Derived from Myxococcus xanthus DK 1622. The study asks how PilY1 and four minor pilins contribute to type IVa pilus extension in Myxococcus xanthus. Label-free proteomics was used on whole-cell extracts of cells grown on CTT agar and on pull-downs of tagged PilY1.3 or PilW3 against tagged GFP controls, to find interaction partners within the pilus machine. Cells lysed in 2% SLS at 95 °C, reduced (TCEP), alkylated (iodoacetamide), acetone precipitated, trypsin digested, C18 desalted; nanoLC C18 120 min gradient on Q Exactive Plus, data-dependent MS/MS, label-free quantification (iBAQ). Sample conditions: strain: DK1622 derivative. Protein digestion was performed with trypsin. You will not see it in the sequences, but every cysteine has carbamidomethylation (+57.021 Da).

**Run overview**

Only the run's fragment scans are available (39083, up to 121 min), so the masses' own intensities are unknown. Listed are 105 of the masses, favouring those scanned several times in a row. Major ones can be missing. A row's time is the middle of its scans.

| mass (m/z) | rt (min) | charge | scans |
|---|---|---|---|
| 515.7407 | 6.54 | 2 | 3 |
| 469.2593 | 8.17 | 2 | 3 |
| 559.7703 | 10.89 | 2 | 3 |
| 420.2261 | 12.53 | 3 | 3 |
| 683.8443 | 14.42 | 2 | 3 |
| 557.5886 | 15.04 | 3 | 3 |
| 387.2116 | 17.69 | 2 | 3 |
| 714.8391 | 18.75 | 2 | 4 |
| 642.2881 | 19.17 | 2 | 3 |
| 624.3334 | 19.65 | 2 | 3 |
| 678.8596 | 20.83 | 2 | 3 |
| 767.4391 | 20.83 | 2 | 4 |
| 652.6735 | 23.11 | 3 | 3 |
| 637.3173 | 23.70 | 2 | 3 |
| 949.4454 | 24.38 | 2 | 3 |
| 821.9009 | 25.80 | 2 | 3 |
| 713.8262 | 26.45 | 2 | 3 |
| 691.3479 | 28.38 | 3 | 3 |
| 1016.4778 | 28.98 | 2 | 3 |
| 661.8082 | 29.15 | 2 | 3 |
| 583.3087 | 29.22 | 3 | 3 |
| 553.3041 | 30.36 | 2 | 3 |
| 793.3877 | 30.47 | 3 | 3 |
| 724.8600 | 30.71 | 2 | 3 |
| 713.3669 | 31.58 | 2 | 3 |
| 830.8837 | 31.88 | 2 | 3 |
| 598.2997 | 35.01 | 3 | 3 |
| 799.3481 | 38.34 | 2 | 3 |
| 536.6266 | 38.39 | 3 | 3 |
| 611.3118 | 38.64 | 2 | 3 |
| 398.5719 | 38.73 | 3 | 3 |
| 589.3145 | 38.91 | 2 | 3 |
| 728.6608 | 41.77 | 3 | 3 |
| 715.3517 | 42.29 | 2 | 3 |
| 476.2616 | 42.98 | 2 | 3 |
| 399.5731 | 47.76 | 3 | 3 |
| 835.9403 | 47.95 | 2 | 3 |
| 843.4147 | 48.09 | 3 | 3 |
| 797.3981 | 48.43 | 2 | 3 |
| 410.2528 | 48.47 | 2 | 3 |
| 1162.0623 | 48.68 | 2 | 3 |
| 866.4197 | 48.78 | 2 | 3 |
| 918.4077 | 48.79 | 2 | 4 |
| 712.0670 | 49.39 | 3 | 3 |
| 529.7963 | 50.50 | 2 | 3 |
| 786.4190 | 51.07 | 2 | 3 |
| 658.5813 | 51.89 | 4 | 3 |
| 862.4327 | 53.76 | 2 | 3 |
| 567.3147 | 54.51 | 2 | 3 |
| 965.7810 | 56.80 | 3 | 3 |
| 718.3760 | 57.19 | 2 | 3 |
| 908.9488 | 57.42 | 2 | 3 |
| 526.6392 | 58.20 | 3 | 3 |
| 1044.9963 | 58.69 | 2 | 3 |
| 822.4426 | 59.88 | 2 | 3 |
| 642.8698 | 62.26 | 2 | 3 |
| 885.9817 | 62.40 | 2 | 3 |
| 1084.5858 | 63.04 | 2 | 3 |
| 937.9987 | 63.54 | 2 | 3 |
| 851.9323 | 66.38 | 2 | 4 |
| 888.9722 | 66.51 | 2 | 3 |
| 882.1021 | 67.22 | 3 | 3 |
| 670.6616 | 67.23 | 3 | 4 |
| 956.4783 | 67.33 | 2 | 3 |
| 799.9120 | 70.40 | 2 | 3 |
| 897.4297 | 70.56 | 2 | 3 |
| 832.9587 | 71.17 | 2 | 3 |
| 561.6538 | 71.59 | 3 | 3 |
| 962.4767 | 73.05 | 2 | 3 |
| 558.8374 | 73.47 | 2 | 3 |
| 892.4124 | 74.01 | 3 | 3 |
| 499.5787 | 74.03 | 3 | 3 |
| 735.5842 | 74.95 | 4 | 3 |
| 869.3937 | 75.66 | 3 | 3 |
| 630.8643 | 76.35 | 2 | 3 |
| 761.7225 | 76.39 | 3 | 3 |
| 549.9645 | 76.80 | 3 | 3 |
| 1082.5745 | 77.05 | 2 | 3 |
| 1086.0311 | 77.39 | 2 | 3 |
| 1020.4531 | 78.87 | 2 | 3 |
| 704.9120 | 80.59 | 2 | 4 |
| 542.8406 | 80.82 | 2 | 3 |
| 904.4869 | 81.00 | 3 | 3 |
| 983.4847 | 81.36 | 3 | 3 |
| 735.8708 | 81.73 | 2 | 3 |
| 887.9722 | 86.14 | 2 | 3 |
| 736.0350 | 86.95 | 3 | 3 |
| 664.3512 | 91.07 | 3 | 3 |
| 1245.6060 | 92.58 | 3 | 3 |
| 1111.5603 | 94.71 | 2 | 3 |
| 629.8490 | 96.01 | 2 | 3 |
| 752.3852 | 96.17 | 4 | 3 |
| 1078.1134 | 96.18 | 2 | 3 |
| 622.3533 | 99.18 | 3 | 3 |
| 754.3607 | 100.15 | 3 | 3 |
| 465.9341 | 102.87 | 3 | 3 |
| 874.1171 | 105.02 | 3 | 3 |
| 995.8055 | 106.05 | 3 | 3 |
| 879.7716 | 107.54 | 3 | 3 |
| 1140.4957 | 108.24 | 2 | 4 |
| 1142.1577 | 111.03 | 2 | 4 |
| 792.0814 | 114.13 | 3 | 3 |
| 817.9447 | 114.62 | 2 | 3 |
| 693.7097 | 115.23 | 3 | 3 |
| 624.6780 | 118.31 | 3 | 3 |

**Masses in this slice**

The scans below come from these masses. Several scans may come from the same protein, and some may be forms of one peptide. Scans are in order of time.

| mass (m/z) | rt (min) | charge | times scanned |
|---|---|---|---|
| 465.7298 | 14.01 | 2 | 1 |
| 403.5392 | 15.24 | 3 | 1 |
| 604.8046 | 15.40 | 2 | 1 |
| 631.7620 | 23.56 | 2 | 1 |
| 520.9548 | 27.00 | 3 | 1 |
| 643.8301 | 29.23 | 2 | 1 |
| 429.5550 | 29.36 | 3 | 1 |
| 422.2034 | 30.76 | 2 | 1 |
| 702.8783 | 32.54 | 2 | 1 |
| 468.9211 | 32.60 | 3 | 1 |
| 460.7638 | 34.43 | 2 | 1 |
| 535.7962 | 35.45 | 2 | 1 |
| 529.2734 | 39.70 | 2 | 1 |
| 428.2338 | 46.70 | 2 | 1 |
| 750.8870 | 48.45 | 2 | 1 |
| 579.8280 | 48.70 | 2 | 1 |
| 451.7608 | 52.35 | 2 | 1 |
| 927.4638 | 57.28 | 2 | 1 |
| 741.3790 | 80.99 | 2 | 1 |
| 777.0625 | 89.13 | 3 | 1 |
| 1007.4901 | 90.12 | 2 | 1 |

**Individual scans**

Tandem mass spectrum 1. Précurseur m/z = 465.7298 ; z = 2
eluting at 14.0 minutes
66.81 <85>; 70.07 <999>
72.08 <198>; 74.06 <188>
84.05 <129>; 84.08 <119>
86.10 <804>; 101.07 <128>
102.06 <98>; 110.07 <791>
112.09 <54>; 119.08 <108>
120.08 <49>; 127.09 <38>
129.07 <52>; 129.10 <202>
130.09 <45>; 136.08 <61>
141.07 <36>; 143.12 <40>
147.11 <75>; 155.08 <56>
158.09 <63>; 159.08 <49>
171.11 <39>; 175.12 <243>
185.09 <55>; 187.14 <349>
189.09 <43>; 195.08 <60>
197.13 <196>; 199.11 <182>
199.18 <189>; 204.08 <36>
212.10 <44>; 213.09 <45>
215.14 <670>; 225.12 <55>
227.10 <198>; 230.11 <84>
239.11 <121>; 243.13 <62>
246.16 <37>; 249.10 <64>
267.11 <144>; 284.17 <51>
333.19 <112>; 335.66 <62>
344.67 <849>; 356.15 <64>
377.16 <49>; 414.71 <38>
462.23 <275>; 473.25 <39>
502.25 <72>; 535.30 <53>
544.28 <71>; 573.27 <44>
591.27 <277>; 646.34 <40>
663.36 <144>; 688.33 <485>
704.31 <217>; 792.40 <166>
Putative IDs:
  ELPEESAR, near certain
From: Cysteine desulfurase IscS (iscS, Q1D2G6)
Matched peaks:
- immonium P, 70.07
- immonium E-H2O, 84.05
- immonium L/I, 86.10
- a1, 102.06
- immonium R-NH3, 112.09
- int. SA-H2O, 141.07
- y1-NH3, 158.09
- int. SA, 159.08
- y1, 175.12
- int. PE-CO, 199.11
- a2, 215.14
- b2-H2O, 225.12
- int. PE, 227.10
- b2, 243.13
- y2, 246.16
- y3, 333.19
- y6-H2O^2+, 335.66
- y6^2+, 344.67
- int. PEE, 356.15
- y4, 462.23
- y5-H2O, 573.27
- y5, 591.27
- y6, 688.33

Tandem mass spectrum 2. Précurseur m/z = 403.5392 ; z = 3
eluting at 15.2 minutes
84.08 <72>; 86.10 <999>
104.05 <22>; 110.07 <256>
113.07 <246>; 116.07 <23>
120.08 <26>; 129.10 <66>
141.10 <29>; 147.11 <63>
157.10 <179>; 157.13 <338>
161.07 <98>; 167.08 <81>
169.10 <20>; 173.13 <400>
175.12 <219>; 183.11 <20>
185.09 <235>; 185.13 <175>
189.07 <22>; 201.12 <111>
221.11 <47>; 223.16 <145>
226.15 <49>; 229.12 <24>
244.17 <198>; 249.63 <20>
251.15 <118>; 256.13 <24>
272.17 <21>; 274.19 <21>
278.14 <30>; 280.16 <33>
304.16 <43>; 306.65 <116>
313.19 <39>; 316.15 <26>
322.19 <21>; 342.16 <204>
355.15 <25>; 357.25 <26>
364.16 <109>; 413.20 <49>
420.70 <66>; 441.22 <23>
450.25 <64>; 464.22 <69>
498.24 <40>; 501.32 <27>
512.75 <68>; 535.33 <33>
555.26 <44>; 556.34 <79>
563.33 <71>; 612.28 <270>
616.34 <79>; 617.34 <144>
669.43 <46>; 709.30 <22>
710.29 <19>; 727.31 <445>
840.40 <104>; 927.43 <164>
Putative IDs:
  IAPSIDGGGHER, near certain
From: Cysteine desulfurase IscS (iscS, Q1D2G6)
Matched peaks:
- immonium L/I, 86.10
- immonium H, 110.07
- int. AP-CO, 141.10
- int. PS-CO, 157.10
- a2, 157.13
- int. PS-H2O, 167.08
- int. AP, 169.10
- int. SI-CO, 173.13
- y1, 175.12
- int. SI-H2O, 183.11
- int. PS, 185.09
- b2, 185.13
- int. SI, 201.12
- y3^2+, 221.11
- int. ID, 229.12
- y4^2+, 249.63
- int. APS, 256.13
- y5^2+, 278.14
- y2, 304.16
- y6^2+, 306.65
- int. SID, 316.15
- y10^3+, 342.16
- y7-H2O^2+, 355.15
- y7^2+, 364.16
- int. PSID, 413.20
- y8^2+, 420.70
- y3, 441.22
- y9^2+, 464.22
- y4, 498.24
- y10^2+, 512.75
- y5, 555.26
- y6, 612.28
- y7-H2O, 709.30
- y7-NH3, 710.29
- y7, 727.31
- y8, 840.40
- y9, 927.43

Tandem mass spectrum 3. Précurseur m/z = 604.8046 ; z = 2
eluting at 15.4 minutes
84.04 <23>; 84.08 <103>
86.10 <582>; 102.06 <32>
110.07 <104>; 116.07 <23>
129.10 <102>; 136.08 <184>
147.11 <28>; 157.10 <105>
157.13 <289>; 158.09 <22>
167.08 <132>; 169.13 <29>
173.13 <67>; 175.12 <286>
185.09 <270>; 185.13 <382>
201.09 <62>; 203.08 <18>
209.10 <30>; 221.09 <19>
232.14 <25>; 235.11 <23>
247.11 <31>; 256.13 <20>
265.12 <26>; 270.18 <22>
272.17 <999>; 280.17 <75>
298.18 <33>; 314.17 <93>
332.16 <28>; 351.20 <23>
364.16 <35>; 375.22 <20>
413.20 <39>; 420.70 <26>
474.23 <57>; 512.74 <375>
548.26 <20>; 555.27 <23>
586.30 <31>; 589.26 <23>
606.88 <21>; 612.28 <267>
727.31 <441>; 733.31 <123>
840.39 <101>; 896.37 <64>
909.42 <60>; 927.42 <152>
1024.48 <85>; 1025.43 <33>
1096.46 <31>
The same neutral mass as scan 2, at another charge and at about the same time. Recurring here: scan 2's y5, y6, y7, y7^2+, y8, y8^2+, y9 and y10^2+.
Putative IDs:
  IAPSIDGGGHER, near certain
From: Cysteine desulfurase IscS (iscS, Q1D2G6)
Matched peaks:
- immonium E-H2O, 84.04
- immonium L/I, 86.10
- immonium E, 102.06
- immonium H, 110.07
- int. PS-CO, 157.10
- a2, 157.13
- y1-NH3, 158.09
- int. PS-H2O, 167.08
- y1, 175.12
- int. PS, 185.09
- b2, 185.13
- int. APS, 256.13
- int. PSI-H2O, 280.17
- int. PSI, 298.18
- b4-H2O, 351.20
- y7^2+, 364.16
- int. PSID, 413.20
- y8^2+, 420.70
- y10^2+, 512.74
- y11^2+, 548.26
- y5, 555.27
- y6, 612.28
- y7, 727.31
- y8, 840.39
- y9-H2O, 909.42
- y9, 927.42
- y10, 1024.48
Likely also present: IAEYGSDSDPR (2+, m/z 605.27): y2 272.17, b3 314.17, y4 474.23, y5 589.26, y7 733.31, y8 896.37, y10 1096.46

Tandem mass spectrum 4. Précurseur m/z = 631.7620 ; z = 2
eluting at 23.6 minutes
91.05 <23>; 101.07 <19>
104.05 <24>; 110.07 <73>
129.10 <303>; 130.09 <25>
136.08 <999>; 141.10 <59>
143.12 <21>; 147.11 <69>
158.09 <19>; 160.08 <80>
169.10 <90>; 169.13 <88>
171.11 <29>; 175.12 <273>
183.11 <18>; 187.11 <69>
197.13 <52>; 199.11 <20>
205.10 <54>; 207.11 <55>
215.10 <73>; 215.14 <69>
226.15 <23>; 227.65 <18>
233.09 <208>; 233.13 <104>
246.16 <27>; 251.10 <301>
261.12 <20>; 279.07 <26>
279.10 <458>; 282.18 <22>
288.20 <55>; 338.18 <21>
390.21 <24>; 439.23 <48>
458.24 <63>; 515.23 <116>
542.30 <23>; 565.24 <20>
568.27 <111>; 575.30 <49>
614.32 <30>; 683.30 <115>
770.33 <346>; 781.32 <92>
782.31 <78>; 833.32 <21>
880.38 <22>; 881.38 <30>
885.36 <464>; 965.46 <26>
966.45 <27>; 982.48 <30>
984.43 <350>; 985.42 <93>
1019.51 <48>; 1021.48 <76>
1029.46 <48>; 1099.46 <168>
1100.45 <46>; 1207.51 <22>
Putative IDs:
  YDVDSDETYR, near certain
From: Cysteine desulfurase IscS (iscS, Q1D2G6)
Matched peaks:
- immonium Y, 136.08
- y1-NH3, 158.09
- y1, 175.12
- int. DV-CO, 187.11
- int. DV, 215.10
- a2, 251.10
- b2, 279.10
- y2, 338.18
- y3, 439.23
- y4, 568.27
- y5, 683.30
- y6, 770.33
- y7, 885.36
- y8, 984.43
- y9, 1099.46

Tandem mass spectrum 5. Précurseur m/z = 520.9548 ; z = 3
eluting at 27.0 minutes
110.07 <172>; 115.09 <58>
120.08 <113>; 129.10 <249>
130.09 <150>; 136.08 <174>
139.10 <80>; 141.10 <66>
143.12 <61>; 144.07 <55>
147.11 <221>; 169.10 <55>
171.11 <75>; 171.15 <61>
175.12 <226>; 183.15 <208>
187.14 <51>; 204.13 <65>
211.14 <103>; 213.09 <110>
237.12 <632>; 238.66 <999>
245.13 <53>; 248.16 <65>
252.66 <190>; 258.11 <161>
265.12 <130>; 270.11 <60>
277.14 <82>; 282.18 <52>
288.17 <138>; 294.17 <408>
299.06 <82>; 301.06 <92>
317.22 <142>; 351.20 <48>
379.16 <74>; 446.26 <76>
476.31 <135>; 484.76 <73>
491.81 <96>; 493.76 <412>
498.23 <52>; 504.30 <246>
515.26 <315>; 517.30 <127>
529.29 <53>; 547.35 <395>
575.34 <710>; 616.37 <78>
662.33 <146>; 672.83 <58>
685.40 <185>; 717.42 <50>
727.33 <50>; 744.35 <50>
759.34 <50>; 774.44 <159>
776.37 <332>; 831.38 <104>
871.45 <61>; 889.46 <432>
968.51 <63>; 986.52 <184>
Putative IDs:
  RHPLAPN(deam)GTVAEGIK, near certain
From: Nucleotide-binding protein MXAN_6564 (MXAN_6564, Q1CY37)
Matched peaks:
- immonium H, 110.07
- y1-H2O, 129.10
- y1-NH3, 130.09
- int. AP-CO, 141.10
- int. VA-CO, 143.12
- y1, 147.11
- int. AP, 169.10
- int. VA, 171.11
- int. PL-CO, 183.15
- int. PL, 211.14
- int. PN(deam), 213.09
- b4^2+, 252.66
- int. AEG, 258.11
- int. PN(deam)G, 270.11
- b2-NH3, 277.14
- int. PLA, 282.18
- b5^2+, 288.17
- b2, 294.17
- y3, 317.22
- y4, 446.26
- a4, 476.31
- y10-H2O^2+, 484.76
- y10^2+, 493.76
- b4, 504.30
- y5, 517.30
- a5, 547.35
- b5, 575.34
- y6, 616.37
- y7, 717.42
- y8, 774.44
- y9-H2O, 871.45
- y9, 889.46
- y10-H2O, 968.51
- y10, 986.52

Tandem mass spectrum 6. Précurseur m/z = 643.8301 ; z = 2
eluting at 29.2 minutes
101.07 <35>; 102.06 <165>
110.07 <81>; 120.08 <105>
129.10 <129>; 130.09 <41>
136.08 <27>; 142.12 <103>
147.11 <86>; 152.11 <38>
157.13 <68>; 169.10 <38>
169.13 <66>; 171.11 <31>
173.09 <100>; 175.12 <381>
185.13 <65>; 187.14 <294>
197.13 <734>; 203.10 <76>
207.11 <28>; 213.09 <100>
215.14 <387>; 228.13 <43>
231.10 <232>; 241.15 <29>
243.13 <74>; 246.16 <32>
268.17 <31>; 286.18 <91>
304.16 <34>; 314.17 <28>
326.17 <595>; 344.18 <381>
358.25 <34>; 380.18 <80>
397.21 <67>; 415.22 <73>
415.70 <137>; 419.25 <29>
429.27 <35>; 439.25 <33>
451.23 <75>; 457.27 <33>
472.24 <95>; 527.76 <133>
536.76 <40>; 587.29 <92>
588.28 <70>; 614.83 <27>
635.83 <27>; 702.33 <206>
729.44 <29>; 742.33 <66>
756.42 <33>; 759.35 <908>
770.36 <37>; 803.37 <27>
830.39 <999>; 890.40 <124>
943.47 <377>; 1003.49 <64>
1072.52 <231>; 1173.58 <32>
Putative IDs:
  LTELAGGGHFER, near certain
From: Nucleotide-binding protein MXAN_6564 (MXAN_6564, Q1CY37)
Matched peaks:
- immonium E, 102.06
- immonium H, 110.07
- immonium F, 120.08
- int. LA-CO, 157.13
- y1, 175.12
- int. LA, 185.13
- a2, 187.14
- b2-H2O, 197.13
- int. TE-CO, 203.10
- int. TE-H2O, 213.09
- b2, 215.14
- int. TE, 231.10
- int. EL, 243.13
- y2, 304.16
- int. ELA, 314.17
- b3-H2O, 326.17
- b3, 344.18
- y7^2+, 380.18
- int. TELA, 415.22
- y8^2+, 415.70
- a4, 429.27
- b4-H2O, 439.25
- y3, 451.23
- b4, 457.27
- y9^2+, 472.24
- y10-H2O^2+, 527.76
- y10^2+, 536.76
- y11^2+, 587.29
- y4, 588.28
- y6, 702.33
- y7-NH3, 742.33
- y7, 759.35
- y8, 830.39
- y9, 943.47
- y10, 1072.52

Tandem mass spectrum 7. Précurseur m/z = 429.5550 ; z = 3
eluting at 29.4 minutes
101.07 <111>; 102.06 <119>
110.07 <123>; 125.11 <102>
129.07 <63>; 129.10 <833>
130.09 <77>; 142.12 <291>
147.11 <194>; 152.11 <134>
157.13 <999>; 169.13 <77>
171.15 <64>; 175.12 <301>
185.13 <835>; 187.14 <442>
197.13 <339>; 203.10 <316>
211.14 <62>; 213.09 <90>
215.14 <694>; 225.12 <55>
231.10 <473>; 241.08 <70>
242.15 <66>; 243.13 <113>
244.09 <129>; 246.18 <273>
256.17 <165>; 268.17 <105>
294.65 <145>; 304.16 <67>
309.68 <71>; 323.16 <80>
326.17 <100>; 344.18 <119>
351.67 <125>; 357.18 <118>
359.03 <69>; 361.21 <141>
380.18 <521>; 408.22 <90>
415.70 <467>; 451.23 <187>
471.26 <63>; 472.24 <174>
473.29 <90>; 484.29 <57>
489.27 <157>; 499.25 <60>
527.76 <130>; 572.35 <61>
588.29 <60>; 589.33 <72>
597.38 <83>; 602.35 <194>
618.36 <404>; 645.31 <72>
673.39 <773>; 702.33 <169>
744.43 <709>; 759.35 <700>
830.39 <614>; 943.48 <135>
The same neutral mass as scan 6, at another charge and at about the same time. Shared peaks include that scan's y4, y6, y7, y7^2+, y8, y8^2+, y9 and y9^2+.
Putative IDs:
  LTELAGGGHFER, near certain
From: Nucleotide-binding protein MXAN_6564 (MXAN_6564, Q1CY37)
Matched peaks:
- immonium E, 102.06
- immonium H, 110.07
- y1, 175.12
- a2, 187.14
- b2-H2O, 197.13
- b2, 215.14
- int. LAG, 242.15
- y4^2+, 294.65
- y2, 304.16
- y5^2+, 323.16
- b3-H2O, 326.17
- b3, 344.18
- y6^2+, 351.67
- y7^2+, 380.18
- y8^2+, 415.70
- y3, 451.23
- y9^2+, 472.24
- y10-H2O^2+, 527.76
- y4, 588.29
- y5, 645.31
- y6, 702.33
- y7, 759.35
- y8, 830.39
- y9, 943.48
Likely also present: IAALQDVK (2+, m/z 429.26): y1 147.11, b2 185.13, y2 246.18, b3 256.17, y3 361.21, y4 489.27, y5 602.35, y6 673.39, y7 744.43

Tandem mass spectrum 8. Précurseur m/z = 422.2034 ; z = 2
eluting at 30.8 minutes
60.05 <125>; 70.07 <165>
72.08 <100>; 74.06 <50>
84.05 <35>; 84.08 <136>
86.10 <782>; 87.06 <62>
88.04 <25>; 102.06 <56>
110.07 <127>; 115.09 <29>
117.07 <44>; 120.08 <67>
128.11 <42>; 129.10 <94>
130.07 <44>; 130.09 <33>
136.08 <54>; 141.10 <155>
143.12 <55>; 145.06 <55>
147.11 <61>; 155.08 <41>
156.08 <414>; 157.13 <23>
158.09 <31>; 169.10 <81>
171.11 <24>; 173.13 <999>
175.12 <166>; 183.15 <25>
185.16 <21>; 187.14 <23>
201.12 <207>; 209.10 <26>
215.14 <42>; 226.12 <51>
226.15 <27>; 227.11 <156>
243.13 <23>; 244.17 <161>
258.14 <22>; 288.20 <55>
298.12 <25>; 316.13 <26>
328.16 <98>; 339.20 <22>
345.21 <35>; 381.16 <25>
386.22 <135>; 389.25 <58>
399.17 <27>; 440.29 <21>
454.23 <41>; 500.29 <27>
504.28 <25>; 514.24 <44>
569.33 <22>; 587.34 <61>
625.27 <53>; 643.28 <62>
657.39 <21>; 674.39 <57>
Putative IDs:
  SIEWTAH, near certain
From: Cysteine desulfurase IscS (iscS, Q1D2G6)
Matched peaks:
- a1, 60.05
- immonium T, 74.06
- immonium E-H2O, 84.05
- immonium L/I, 86.10
- immonium E, 102.06
- immonium H, 110.07
- y1, 156.08
- a2, 173.13
- b2, 201.12
- y2-H2O, 209.10
- int. IE-CO, 215.14
- y2, 227.11
- int. IE, 243.13
- int. EW-H2O, 298.12
- int. EW, 316.13
- y3, 328.16
- y4, 514.24
- y5-H2O, 625.27
- y5, 643.28

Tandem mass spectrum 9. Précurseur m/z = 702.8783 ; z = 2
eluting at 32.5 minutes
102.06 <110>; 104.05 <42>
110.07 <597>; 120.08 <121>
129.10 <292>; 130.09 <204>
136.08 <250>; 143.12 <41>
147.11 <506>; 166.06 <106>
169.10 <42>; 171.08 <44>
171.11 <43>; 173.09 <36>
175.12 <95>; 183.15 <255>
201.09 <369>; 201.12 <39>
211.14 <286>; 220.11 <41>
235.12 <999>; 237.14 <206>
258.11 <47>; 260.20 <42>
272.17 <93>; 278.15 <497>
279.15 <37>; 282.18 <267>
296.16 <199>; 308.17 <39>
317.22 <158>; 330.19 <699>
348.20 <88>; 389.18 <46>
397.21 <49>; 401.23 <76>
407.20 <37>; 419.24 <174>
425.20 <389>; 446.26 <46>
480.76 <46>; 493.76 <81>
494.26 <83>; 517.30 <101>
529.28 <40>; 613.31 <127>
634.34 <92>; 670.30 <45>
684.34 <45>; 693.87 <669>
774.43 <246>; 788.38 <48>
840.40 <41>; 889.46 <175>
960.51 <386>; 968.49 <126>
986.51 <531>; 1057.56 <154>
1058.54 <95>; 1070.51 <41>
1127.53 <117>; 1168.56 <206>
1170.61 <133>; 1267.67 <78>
Relative to scan 5, this peptide measures about 156.10 Da lighter. The peaks in common include that scan's y1, y3, y4, y5, y8, y9, y10 and y10^2+. Shifted by that mass: scan 5's b4 to 348.20 (b3 here), b5 to 419.24 (b4 here).
Putative IDs:
  HPLAPN(deam)GTVAEGIK, near certain
From: Nucleotide-binding protein MXAN_6564 (MXAN_6564, Q1CY37)
Matched peaks:
- immonium E, 102.06
- immonium H, 110.07
- y1-H2O, 129.10
- y1-NH3, 130.09
- int. VA-CO, 143.12
- y1, 147.11
- int. AP, 169.10
- int. VA, 171.11
- int. AE-CO, 173.09
- int. PL-CO, 183.15
- int. AE, 201.09
- int. TV, 201.12
- int. PL, 211.14
- b2, 235.12
- int. AEG, 258.11
- y2, 260.20
- int. PLA, 282.18
- y3, 317.22
- b3-H2O, 330.19
- b3, 348.20
- int. LAPN(deam), 397.21
- b4-H2O, 401.23
- b4, 419.24
- y4, 446.26
- y10^2+, 493.76
- int. PLAPN(deam), 494.26
- y5, 517.30
- y11^2+, 529.28
- b6-H2O, 613.31
- y13^2+, 634.34
- precursor-H2O^2+, 693.87
- y8, 774.43
- y9, 889.46
- y10-H2O, 968.49
- y10, 986.51
- y11, 1057.56
- b11-H2O, 1070.51
- b12-H2O, 1127.53
- y12, 1170.61
- y13, 1267.67

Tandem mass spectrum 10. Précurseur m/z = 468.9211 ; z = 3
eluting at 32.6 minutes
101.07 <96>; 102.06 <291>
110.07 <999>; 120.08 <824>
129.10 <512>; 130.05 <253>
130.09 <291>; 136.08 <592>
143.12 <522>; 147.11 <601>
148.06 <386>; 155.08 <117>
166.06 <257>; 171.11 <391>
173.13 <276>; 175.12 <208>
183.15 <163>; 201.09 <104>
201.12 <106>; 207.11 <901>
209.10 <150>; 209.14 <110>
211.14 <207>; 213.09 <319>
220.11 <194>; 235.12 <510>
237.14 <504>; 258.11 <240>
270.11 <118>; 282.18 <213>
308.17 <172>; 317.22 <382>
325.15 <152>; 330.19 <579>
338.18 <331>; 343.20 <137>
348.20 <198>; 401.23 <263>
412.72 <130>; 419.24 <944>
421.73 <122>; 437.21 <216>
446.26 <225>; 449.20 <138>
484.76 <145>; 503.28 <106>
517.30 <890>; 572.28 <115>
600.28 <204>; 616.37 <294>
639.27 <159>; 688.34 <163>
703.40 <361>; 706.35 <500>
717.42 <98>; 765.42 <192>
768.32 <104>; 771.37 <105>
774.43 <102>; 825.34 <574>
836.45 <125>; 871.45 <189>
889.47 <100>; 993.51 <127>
The same neutral mass as scan 9, at another charge and at about the same time. Shared peaks include that scan's b3, b4, y1, y3, y4, y5, y8 and y9.
Putative IDs:
  HPLAPN(deam)GTVAEGIK, near certain
From: Nucleotide-binding protein MXAN_6564 (MXAN_6564, Q1CY37)
Matched peaks:
- immonium E, 102.06
- immonium H, 110.07
- y1-H2O, 129.10
- y1-NH3, 130.09
- y1, 147.11
- b2, 235.12
- int. AEG, 258.11
- int. PN(deam)G, 270.11
- int. PLA, 282.18
- y3, 317.22
- b3-H2O, 330.19
- b3, 348.20
- b4-H2O, 401.23
- b4, 419.24
- y4, 446.26
- y10-H2O^2+, 484.76
- y5, 517.30
- y6, 616.37
- b7, 688.34
- y7, 717.42
- b8-H2O, 771.37
- y8, 774.43
- y9-H2O, 871.45
- y9, 889.47

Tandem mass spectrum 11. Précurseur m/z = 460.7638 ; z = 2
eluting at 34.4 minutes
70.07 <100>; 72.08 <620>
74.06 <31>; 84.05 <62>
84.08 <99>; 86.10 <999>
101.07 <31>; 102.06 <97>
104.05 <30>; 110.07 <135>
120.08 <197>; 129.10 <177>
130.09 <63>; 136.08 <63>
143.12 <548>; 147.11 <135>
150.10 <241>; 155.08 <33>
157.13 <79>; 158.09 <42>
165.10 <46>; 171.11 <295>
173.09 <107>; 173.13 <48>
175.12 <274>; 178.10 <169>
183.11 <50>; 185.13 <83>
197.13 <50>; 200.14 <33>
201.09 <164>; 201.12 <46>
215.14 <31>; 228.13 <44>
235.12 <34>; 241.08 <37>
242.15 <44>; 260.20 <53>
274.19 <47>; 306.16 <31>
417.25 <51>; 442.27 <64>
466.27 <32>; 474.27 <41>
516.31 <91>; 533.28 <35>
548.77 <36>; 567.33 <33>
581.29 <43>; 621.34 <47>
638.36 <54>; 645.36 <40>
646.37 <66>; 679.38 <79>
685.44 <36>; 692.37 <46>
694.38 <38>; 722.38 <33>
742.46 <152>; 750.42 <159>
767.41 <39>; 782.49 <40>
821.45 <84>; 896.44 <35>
Putative IDs:
  VAAYVLER, near certain
From: Nucleotide-binding protein MXAN_6564 (MXAN_6564, Q1CY37)
Matched peaks:
- immonium V, 72.08
- immonium E-H2O, 84.05
- immonium L/I, 86.10
- immonium E, 102.06
- immonium Y, 136.08
- a2, 143.12
- y1-NH3, 158.09
- b2, 171.11
- y1, 175.12
- b3, 242.15
- y3, 417.25
- y4, 516.31
- y5, 679.38
- y6, 750.42
- y7, 821.45

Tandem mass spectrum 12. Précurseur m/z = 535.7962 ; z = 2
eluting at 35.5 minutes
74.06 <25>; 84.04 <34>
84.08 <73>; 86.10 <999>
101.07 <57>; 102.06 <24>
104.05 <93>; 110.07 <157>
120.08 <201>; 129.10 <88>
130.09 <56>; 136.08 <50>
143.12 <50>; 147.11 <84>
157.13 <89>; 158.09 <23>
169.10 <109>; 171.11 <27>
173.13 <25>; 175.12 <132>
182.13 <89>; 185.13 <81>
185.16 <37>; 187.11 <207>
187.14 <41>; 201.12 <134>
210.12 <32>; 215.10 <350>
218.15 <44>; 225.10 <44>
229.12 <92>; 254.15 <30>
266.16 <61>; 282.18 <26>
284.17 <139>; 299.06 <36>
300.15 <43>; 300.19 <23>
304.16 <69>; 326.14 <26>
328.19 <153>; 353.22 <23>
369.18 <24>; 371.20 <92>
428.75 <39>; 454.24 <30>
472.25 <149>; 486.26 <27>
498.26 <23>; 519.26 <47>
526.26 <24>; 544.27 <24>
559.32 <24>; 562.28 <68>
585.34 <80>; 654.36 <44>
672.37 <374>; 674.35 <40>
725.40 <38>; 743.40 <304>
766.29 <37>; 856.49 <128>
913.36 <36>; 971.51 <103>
Putative IDs:
  VDLASITSHK, near certain
From: Cysteine desulfurase IscS (iscS, Q1D2G6)
Matched peaks:
- immonium T, 74.06
- immonium K-NH3, 84.08
- immonium L/I, 86.10
- immonium H, 110.07
- y1-H2O, 129.10
- y1-NH3, 130.09
- y1, 147.11
- int. LA-CO, 157.13
- int. SI-CO, 173.13
- int. LA, 185.13
- a2, 187.11
- int. SI, 201.12
- b2, 215.10
- int. SH, 225.10
- int. DL, 229.12
- y2-H2O, 266.16
- y2, 284.17
- int. DLA, 300.15
- a3, 300.19
- int. TSH, 326.14
- b3, 328.19
- y3, 371.20
- y8^2+, 428.75
- y4-H2O, 454.24
- y4, 472.25
- b5, 486.26
- y5, 585.34
- y6-H2O, 654.36
- y6, 672.37
- y7-H2O, 725.40
- y7, 743.40
- y8, 856.49
- y9, 971.51

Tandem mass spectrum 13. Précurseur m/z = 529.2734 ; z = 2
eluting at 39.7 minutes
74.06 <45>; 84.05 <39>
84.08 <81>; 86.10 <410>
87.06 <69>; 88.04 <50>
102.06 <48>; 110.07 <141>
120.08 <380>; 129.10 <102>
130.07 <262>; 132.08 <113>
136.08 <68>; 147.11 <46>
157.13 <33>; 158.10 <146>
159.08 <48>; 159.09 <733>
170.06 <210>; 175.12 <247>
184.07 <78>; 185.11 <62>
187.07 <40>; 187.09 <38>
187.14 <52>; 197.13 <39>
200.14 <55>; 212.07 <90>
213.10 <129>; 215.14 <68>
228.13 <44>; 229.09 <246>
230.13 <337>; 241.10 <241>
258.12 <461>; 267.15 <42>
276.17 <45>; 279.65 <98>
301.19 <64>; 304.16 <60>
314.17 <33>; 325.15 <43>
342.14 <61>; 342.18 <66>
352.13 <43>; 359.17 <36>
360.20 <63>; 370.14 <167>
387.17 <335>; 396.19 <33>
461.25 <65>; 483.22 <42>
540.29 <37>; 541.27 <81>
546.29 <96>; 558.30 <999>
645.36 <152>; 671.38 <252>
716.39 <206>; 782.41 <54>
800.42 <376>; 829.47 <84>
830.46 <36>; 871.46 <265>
Putative IDs:
  WAELPTGGAR, near certain
From: Cysteine desulfurase IscS (iscS, Q1D2G6)
Matched peaks:
- immonium T, 74.06
- immonium E-H2O, 84.05
- immonium L/I, 86.10
- immonium E, 102.06
- int. TG, 159.08
- immonium W, 159.09
- y1, 175.12
- a2, 230.13
- b2, 258.12
- y6^2+, 279.65
- int. AEL, 314.17
- a3, 359.17
- y4, 360.20
- b3, 387.17
- y5, 461.25
- y6-H2O, 540.29
- y6-NH3, 541.27
- y6, 558.30
- y7, 671.38
- y8-H2O, 782.41
- y8, 800.42
- y9, 871.46
Likely also present: NNLAVLEER (2+, m/z 529.29): b2 229.09, y2 304.16, b3 342.18, y4 546.29, y5 645.36, y6 716.39, y7 829.47

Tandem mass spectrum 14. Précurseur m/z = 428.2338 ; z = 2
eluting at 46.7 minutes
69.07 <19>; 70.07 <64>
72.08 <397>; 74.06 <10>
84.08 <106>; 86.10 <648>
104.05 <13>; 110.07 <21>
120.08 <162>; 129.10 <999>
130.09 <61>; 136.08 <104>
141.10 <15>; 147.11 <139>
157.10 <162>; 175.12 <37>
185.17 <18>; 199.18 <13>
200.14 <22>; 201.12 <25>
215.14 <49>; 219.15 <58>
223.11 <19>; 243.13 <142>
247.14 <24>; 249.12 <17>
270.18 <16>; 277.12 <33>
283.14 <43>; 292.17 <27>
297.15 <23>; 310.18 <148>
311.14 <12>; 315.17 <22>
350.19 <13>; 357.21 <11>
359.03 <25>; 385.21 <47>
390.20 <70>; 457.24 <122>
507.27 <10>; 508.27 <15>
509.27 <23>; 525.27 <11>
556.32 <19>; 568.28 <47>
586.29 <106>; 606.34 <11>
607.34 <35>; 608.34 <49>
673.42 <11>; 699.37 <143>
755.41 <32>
Putative IDs:
  GVIEFYK, near certain
From: Cysteine desulfurase IscS (iscS, Q1D2G6)
Matched peaks:
- immonium V, 72.08
- immonium K-NH3, 84.08
- immonium L/I, 86.10
- immonium F, 120.08
- a2, 129.10
- y1-NH3, 130.09
- immonium Y, 136.08
- y1, 147.11
- b2, 157.10
- int. IE-CO, 215.14
- int. IE, 243.13
- int. EF-CO, 249.12
- b3, 270.18
- int. EF, 277.12
- int. FY-CO, 283.14
- y2-H2O, 292.17
- y2, 310.18
- int. FY, 311.14
- y5^2+, 350.19
- int. IEF, 390.20
- y3, 457.24
- y4-H2O, 568.28
- y4, 586.29
- y5, 699.37

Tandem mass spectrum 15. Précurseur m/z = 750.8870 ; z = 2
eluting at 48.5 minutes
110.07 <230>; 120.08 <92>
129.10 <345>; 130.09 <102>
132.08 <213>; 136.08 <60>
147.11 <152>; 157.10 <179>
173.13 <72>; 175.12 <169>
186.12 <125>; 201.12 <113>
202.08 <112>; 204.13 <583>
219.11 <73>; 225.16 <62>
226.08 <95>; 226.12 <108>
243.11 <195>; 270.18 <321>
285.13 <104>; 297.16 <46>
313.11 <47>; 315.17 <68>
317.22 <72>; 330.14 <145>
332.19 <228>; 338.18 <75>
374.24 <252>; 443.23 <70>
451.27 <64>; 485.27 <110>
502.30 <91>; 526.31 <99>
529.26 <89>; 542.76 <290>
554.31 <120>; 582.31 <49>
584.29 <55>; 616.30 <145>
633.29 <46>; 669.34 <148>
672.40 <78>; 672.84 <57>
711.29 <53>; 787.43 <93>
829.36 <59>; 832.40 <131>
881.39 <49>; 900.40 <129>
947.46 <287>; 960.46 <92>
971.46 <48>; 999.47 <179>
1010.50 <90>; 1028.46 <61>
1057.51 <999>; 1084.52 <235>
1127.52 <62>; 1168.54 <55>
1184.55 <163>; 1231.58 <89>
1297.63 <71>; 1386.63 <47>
Putative IDs:
  GVLFHCDAVQGIGK, near certain
From: Cysteine desulfurase IscS (iscS, Q1D2G6)
Matched peaks:
- immonium H, 110.07
- immonium F, 120.08
- a2, 129.10
- y1-NH3, 130.09
- y1, 147.11
- b2, 157.10
- y2-H2O, 186.12
- y2, 204.13
- b3, 270.18
- int. FH, 285.13
- y3, 317.22
- y4, 374.24
- y5-NH3, 485.27
- y5, 502.30
- a5, 526.31
- y10^2+, 542.76
- b5, 554.31
- y11^2+, 616.30
- y7, 672.40
- y12^2+, 672.84
- y8, 787.43
- b7, 829.36
- b8, 900.40
- y9, 947.46
- b9, 999.47
- y10, 1084.52
- b10, 1127.52
- b11, 1184.55
- y11, 1231.58
- b12, 1297.63

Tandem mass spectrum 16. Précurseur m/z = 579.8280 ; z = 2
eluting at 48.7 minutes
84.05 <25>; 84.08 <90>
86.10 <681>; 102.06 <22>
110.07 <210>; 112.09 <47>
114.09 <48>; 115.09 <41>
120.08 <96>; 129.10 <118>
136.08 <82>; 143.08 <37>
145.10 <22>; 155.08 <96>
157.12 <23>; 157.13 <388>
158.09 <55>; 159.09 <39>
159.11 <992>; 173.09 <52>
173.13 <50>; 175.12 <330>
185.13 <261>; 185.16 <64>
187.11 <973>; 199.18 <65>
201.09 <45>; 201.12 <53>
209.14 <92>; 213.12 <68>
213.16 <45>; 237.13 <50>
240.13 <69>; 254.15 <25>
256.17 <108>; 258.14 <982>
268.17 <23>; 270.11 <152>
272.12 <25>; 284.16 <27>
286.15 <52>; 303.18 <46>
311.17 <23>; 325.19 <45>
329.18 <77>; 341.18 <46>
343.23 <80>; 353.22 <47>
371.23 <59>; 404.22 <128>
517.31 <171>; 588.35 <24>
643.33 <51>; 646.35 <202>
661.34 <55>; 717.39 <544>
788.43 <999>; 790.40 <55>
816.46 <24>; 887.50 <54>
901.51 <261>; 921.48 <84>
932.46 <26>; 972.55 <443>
Putative IDs:
  SVAIAAELTQR, near certain
From: Nucleotide-binding protein MXAN_6564 (MXAN_6564, Q1CY37)
Matched peaks:
- immonium E-H2O, 84.05
- immonium L/I, 86.10
- immonium E, 102.06
- immonium R-NH3, 112.09
- int. AA-CO, 115.09
- int. AA, 143.08
- int. AI-CO, 157.13
- y1-NH3, 158.09
- a2, 159.11
- int. AE-CO, 173.09
- y1, 175.12
- int. AI, 185.13
- b2, 187.11
- int. AE, 201.09
- b3-H2O, 240.13
- int. AIA, 256.17
- b3, 258.14
- int. AAE, 272.12
- y2-NH3, 286.15
- y2, 303.18
- a4, 343.23
- b4-H2O, 353.22
- b4, 371.23
- y3, 404.22
- y4, 517.31
- y5, 646.35
- y6, 717.39
- y7, 788.43
- y8, 901.51
- y9, 972.55

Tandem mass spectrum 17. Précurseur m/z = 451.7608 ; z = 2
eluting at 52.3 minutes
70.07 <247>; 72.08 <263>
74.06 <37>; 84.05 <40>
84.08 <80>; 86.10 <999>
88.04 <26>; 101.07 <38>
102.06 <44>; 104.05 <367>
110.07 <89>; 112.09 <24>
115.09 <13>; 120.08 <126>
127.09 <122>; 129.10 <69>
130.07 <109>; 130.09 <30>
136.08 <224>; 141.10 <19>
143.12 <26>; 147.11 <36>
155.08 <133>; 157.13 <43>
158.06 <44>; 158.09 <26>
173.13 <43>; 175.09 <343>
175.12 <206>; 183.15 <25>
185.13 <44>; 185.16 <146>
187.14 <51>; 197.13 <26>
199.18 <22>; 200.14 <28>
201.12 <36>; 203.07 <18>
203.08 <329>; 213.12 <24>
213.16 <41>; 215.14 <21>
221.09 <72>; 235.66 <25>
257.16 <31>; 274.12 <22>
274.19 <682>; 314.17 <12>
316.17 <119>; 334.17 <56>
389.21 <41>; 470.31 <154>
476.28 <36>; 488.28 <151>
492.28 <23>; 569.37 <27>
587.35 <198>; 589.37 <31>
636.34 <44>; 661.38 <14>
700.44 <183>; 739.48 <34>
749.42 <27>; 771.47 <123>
Putative IDs:
  MALVVDVR, near certain
From: Nucleotide-binding protein MXAN_6564 (MXAN_6564, Q1CY37)
Matched peaks:
- immonium V, 72.08
- immonium L/I, 86.10
- immonium D, 88.04
- immonium M, 104.05
- immonium R-NH3, 112.09
- int. AL-CO, 157.13
- y1-NH3, 158.09
- a2, 175.09
- y1, 175.12
- int. AL, 185.13
- int. LV-CO, 185.16
- b2, 203.08
- int. LV, 213.16
- y2-NH3, 257.16
- y2, 274.19
- int. VVD, 314.17
- b3, 316.17
- y3, 389.21
- y4, 488.28
- y5, 587.35
- y6, 700.44
- y7, 771.47

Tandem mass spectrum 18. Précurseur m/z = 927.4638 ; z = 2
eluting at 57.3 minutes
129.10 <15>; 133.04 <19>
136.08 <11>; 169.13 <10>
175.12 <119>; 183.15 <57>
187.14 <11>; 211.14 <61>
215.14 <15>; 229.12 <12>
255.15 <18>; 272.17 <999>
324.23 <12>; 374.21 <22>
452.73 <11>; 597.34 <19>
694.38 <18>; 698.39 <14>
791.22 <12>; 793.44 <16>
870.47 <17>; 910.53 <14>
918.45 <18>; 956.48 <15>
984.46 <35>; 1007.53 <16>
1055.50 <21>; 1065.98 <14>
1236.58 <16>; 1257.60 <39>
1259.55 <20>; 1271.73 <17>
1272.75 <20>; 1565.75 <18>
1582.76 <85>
Putative IDs:
  LPIYMDNHATTPLDPR, near certain
From: Cysteine desulfurase IscS (iscS, Q1D2G6)
Matched peaks:
- immonium Y, 136.08
- y1, 175.12
- a2, 183.15
- b2, 211.14
- int. LD, 229.12
- y2-NH3, 255.15
- y2, 272.17
- b3, 324.23
- int. PIY, 374.21
- y5, 597.34
- y6, 698.39
- y8, 870.47
- precursor-H2O^2+, 918.45
- b8, 984.46
- y9, 1007.53
- b9, 1055.50
- b11, 1257.60
- b14-NH3, 1565.75
- b14, 1582.76

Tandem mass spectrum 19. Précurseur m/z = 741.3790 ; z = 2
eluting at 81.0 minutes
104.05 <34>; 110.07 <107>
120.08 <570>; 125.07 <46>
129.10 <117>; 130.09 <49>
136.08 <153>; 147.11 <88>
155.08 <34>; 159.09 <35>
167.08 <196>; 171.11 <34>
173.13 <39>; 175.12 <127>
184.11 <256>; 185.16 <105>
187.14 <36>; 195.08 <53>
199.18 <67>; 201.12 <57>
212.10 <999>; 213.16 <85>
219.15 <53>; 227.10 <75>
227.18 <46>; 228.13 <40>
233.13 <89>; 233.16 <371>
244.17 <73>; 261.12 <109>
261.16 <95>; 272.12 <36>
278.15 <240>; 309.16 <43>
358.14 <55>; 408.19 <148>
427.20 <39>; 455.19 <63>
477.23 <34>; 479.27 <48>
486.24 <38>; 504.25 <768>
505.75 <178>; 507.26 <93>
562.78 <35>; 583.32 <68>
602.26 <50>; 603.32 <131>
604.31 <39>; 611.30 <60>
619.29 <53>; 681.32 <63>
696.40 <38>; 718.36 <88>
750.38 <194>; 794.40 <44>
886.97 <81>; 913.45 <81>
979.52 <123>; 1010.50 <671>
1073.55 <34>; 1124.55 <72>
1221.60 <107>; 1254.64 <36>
Putative IDs:
  FLPNPYFVPEMK, near certain
From: Nucleotide-binding protein MXAN_6564 (MXAN_6564, Q1CY37)
Matched peaks:
- immonium M, 104.05
- immonium F, 120.08
- y1-H2O, 129.10
- y1-NH3, 130.09
- immonium Y, 136.08
- y1, 147.11
- int. PN-CO, 184.11
- int. PN, 212.10
- int. PE, 227.10
- a2, 233.16
- y2-NH3, 261.12
- b2, 261.16
- y2, 278.15
- int. PNP, 309.16
- int. PEM, 358.14
- int. PYF, 408.19
- y4, 504.25
- y8^2+, 505.75
- int. PYFV, 507.26
- y9^2+, 562.78
- y5, 603.32
- int. PYFVP, 604.31
- y10^2+, 611.30
- int. PNPYF, 619.29
- int. PNPYFV, 718.36
- y6, 750.38
- y7, 913.45
- y8, 1010.50
- y9, 1124.55
- y10, 1221.60

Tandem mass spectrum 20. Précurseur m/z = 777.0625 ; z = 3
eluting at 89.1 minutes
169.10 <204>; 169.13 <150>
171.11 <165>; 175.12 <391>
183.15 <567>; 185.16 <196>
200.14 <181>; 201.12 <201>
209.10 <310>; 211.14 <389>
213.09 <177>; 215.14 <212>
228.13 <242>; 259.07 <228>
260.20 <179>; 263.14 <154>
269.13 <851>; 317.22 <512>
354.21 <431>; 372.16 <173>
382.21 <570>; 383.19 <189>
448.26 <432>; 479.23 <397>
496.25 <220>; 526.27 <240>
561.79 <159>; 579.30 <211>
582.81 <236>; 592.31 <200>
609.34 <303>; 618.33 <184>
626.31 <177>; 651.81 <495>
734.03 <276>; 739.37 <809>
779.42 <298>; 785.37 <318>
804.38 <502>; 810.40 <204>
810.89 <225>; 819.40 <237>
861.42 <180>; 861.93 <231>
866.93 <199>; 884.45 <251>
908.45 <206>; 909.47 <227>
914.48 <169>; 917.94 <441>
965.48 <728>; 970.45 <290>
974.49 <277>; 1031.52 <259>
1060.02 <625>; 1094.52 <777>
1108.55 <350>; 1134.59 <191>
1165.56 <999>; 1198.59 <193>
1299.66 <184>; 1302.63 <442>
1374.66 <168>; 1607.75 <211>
Putative IDs:
  LPGNLNISFAHAEGESLMMGIK, near certain
From: Cysteine desulfurase IscS (iscS, Q1D2G6)
Matched peaks:
- int. GI, 171.11
- a2, 183.15
- int. NL-CO, 200.14
- int. IS, 201.12
- int. AH, 209.10
- b2, 211.14
- int. NL, 228.13
- y2, 260.20
- int. PGN, 269.13
- y3, 317.22
- a4, 354.21
- b4, 382.21
- y4, 448.26
- int. PGNLN, 496.25
- y5, 579.30
- b11^2+, 582.81
- b6-NH3, 592.31
- b6, 609.34
- b12^2+, 618.33
- y12^2+, 651.81
- y21^3+, 739.37
- y7, 779.42
- y15^2+, 804.38
- b16-H2O^2+, 810.40
- b16-NH3^2+, 810.89
- b16^2+, 819.40
- b17-H2O^2+, 866.93
- y8, 908.45
- y17^2+, 917.94
- y9, 965.48
- y18^2+, 974.49
- y19^2+, 1031.52
- y20^2+, 1060.02
- y10, 1094.52
- y21^2+, 1108.55
- y11, 1165.56
- y12, 1302.63
- y15, 1607.75

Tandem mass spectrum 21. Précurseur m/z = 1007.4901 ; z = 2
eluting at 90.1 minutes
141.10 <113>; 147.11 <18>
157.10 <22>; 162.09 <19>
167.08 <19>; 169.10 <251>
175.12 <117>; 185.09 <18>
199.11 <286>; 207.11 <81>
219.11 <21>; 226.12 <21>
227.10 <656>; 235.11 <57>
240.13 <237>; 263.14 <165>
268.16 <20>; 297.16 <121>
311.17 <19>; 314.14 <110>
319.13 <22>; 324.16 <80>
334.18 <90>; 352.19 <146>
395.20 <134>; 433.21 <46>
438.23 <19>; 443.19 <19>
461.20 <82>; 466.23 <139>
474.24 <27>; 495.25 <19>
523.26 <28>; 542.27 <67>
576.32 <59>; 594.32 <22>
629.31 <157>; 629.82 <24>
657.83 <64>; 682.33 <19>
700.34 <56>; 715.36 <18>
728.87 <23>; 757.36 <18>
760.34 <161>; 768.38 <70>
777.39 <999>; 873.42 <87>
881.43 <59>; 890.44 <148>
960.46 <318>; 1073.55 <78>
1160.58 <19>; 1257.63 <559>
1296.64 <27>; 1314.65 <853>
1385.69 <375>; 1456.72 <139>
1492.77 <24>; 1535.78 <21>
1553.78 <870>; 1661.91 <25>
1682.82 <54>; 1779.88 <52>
Putative IDs:
  FSPEPAAGPSLSIMSFGYR, near certain
From: Nucleotide-binding protein MXAN_6564 (MXAN_6564, Q1CY37)
Matched peaks:
- int. PA-CO, 141.10
- int. SP-CO, 157.10
- int. SP-H2O, 167.08
- int. PA, 169.10
- y1, 175.12
- int. SP, 185.09
- int. PE-CO, 199.11
- a2, 207.11
- int. AGP, 226.12
- int. PE, 227.10
- b2, 235.11
- int. PAA, 240.13
- int. PAAG, 297.16
- int. SPE, 314.14
- int. PEP, 324.16
- int. PEPA, 395.20
- a4, 433.21
- b4-H2O, 443.19
- b4, 461.20
- int. PEPAA, 466.23
- int. PEPAAG, 523.26
- y4, 542.27
- y5, 629.31
- y12^2+, 657.83
- b7, 700.34
- y14^2+, 728.87
- b8, 757.36
- y6, 760.34
- y15-H2O^2+, 768.38
- y15^2+, 777.39
- y7, 873.42
- y17-H2O^2+, 881.43
- y17^2+, 890.44
- y8, 960.46
- y9, 1073.55
- y10, 1160.58
- y11, 1257.63
- y12-H2O, 1296.64
- y12, 1314.65
- b14, 1385.69
- y14, 1456.72
- y15-H2O, 1535.78
- y15, 1553.78
- y16, 1682.82
- y17, 1779.88

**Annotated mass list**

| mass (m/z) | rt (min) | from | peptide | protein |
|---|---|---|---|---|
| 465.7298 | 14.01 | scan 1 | ELPEESAR | iscS |
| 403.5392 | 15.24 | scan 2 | IAPSIDGGGHER | iscS |
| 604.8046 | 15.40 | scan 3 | IAPSIDGGGHER | iscS |
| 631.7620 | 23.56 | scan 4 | YDVDSDETYR | iscS |
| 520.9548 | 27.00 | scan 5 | RHPLAPN(deam)GTVAEGIK | MXAN_6564 |
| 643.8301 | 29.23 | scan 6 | LTELAGGGHFER | MXAN_6564 |
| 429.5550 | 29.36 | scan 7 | LTELAGGGHFER | MXAN_6564 |
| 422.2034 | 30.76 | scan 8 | SIEWTAH | iscS |
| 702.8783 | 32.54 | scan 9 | HPLAPN(deam)GTVAEGIK | MXAN_6564 |
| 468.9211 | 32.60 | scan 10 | HPLAPN(deam)GTVAEGIK | MXAN_6564 |
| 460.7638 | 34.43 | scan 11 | VAAYVLER | MXAN_6564 |
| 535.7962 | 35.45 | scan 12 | VDLASITSHK | iscS |
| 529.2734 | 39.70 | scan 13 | WAELPTGGAR | iscS |
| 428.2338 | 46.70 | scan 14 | GVIEFYK | iscS |
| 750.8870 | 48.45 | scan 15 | GVLFHCDAVQGIGK | iscS |
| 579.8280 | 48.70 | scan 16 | SVAIAAELTQR | MXAN_6564 |
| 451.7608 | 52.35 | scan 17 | MALVVDVR | MXAN_6564 |
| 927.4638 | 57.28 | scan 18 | LPIYMDNHATTPLDPR | iscS |
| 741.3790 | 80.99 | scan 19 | FLPNPYFVPEMK | MXAN_6564 |
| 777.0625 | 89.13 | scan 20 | LPGNLNISFAHAEGESLMMGIK | iscS |
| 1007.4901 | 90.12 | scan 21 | FSPEPAAGPSLSIMSFGYR | MXAN_6564 |

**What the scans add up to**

- Scans 1, 2, 3, 4, 8, 12, 13, 14, 15, 18 and 20: 10 peptides of Cysteine desulfurase IscS (iscS, Q1D2G6). These scans cover residues 8-23, 88-94, 153-162, 164-173, 227-240, 250-259, 279-290, 315-322, 351-372 and 452-458 of its 458 residues.
- Scans 5, 6, 7, 9, 10, 11, 16, 17, 19 and 21: 8 peptides of Nucleotide-binding protein MXAN_6564 (MXAN_6564, Q1CY37). These scans cover residues 45-64, 108-122, 157-175, 190-201, 210-217 and 259-269 of its 287 residues.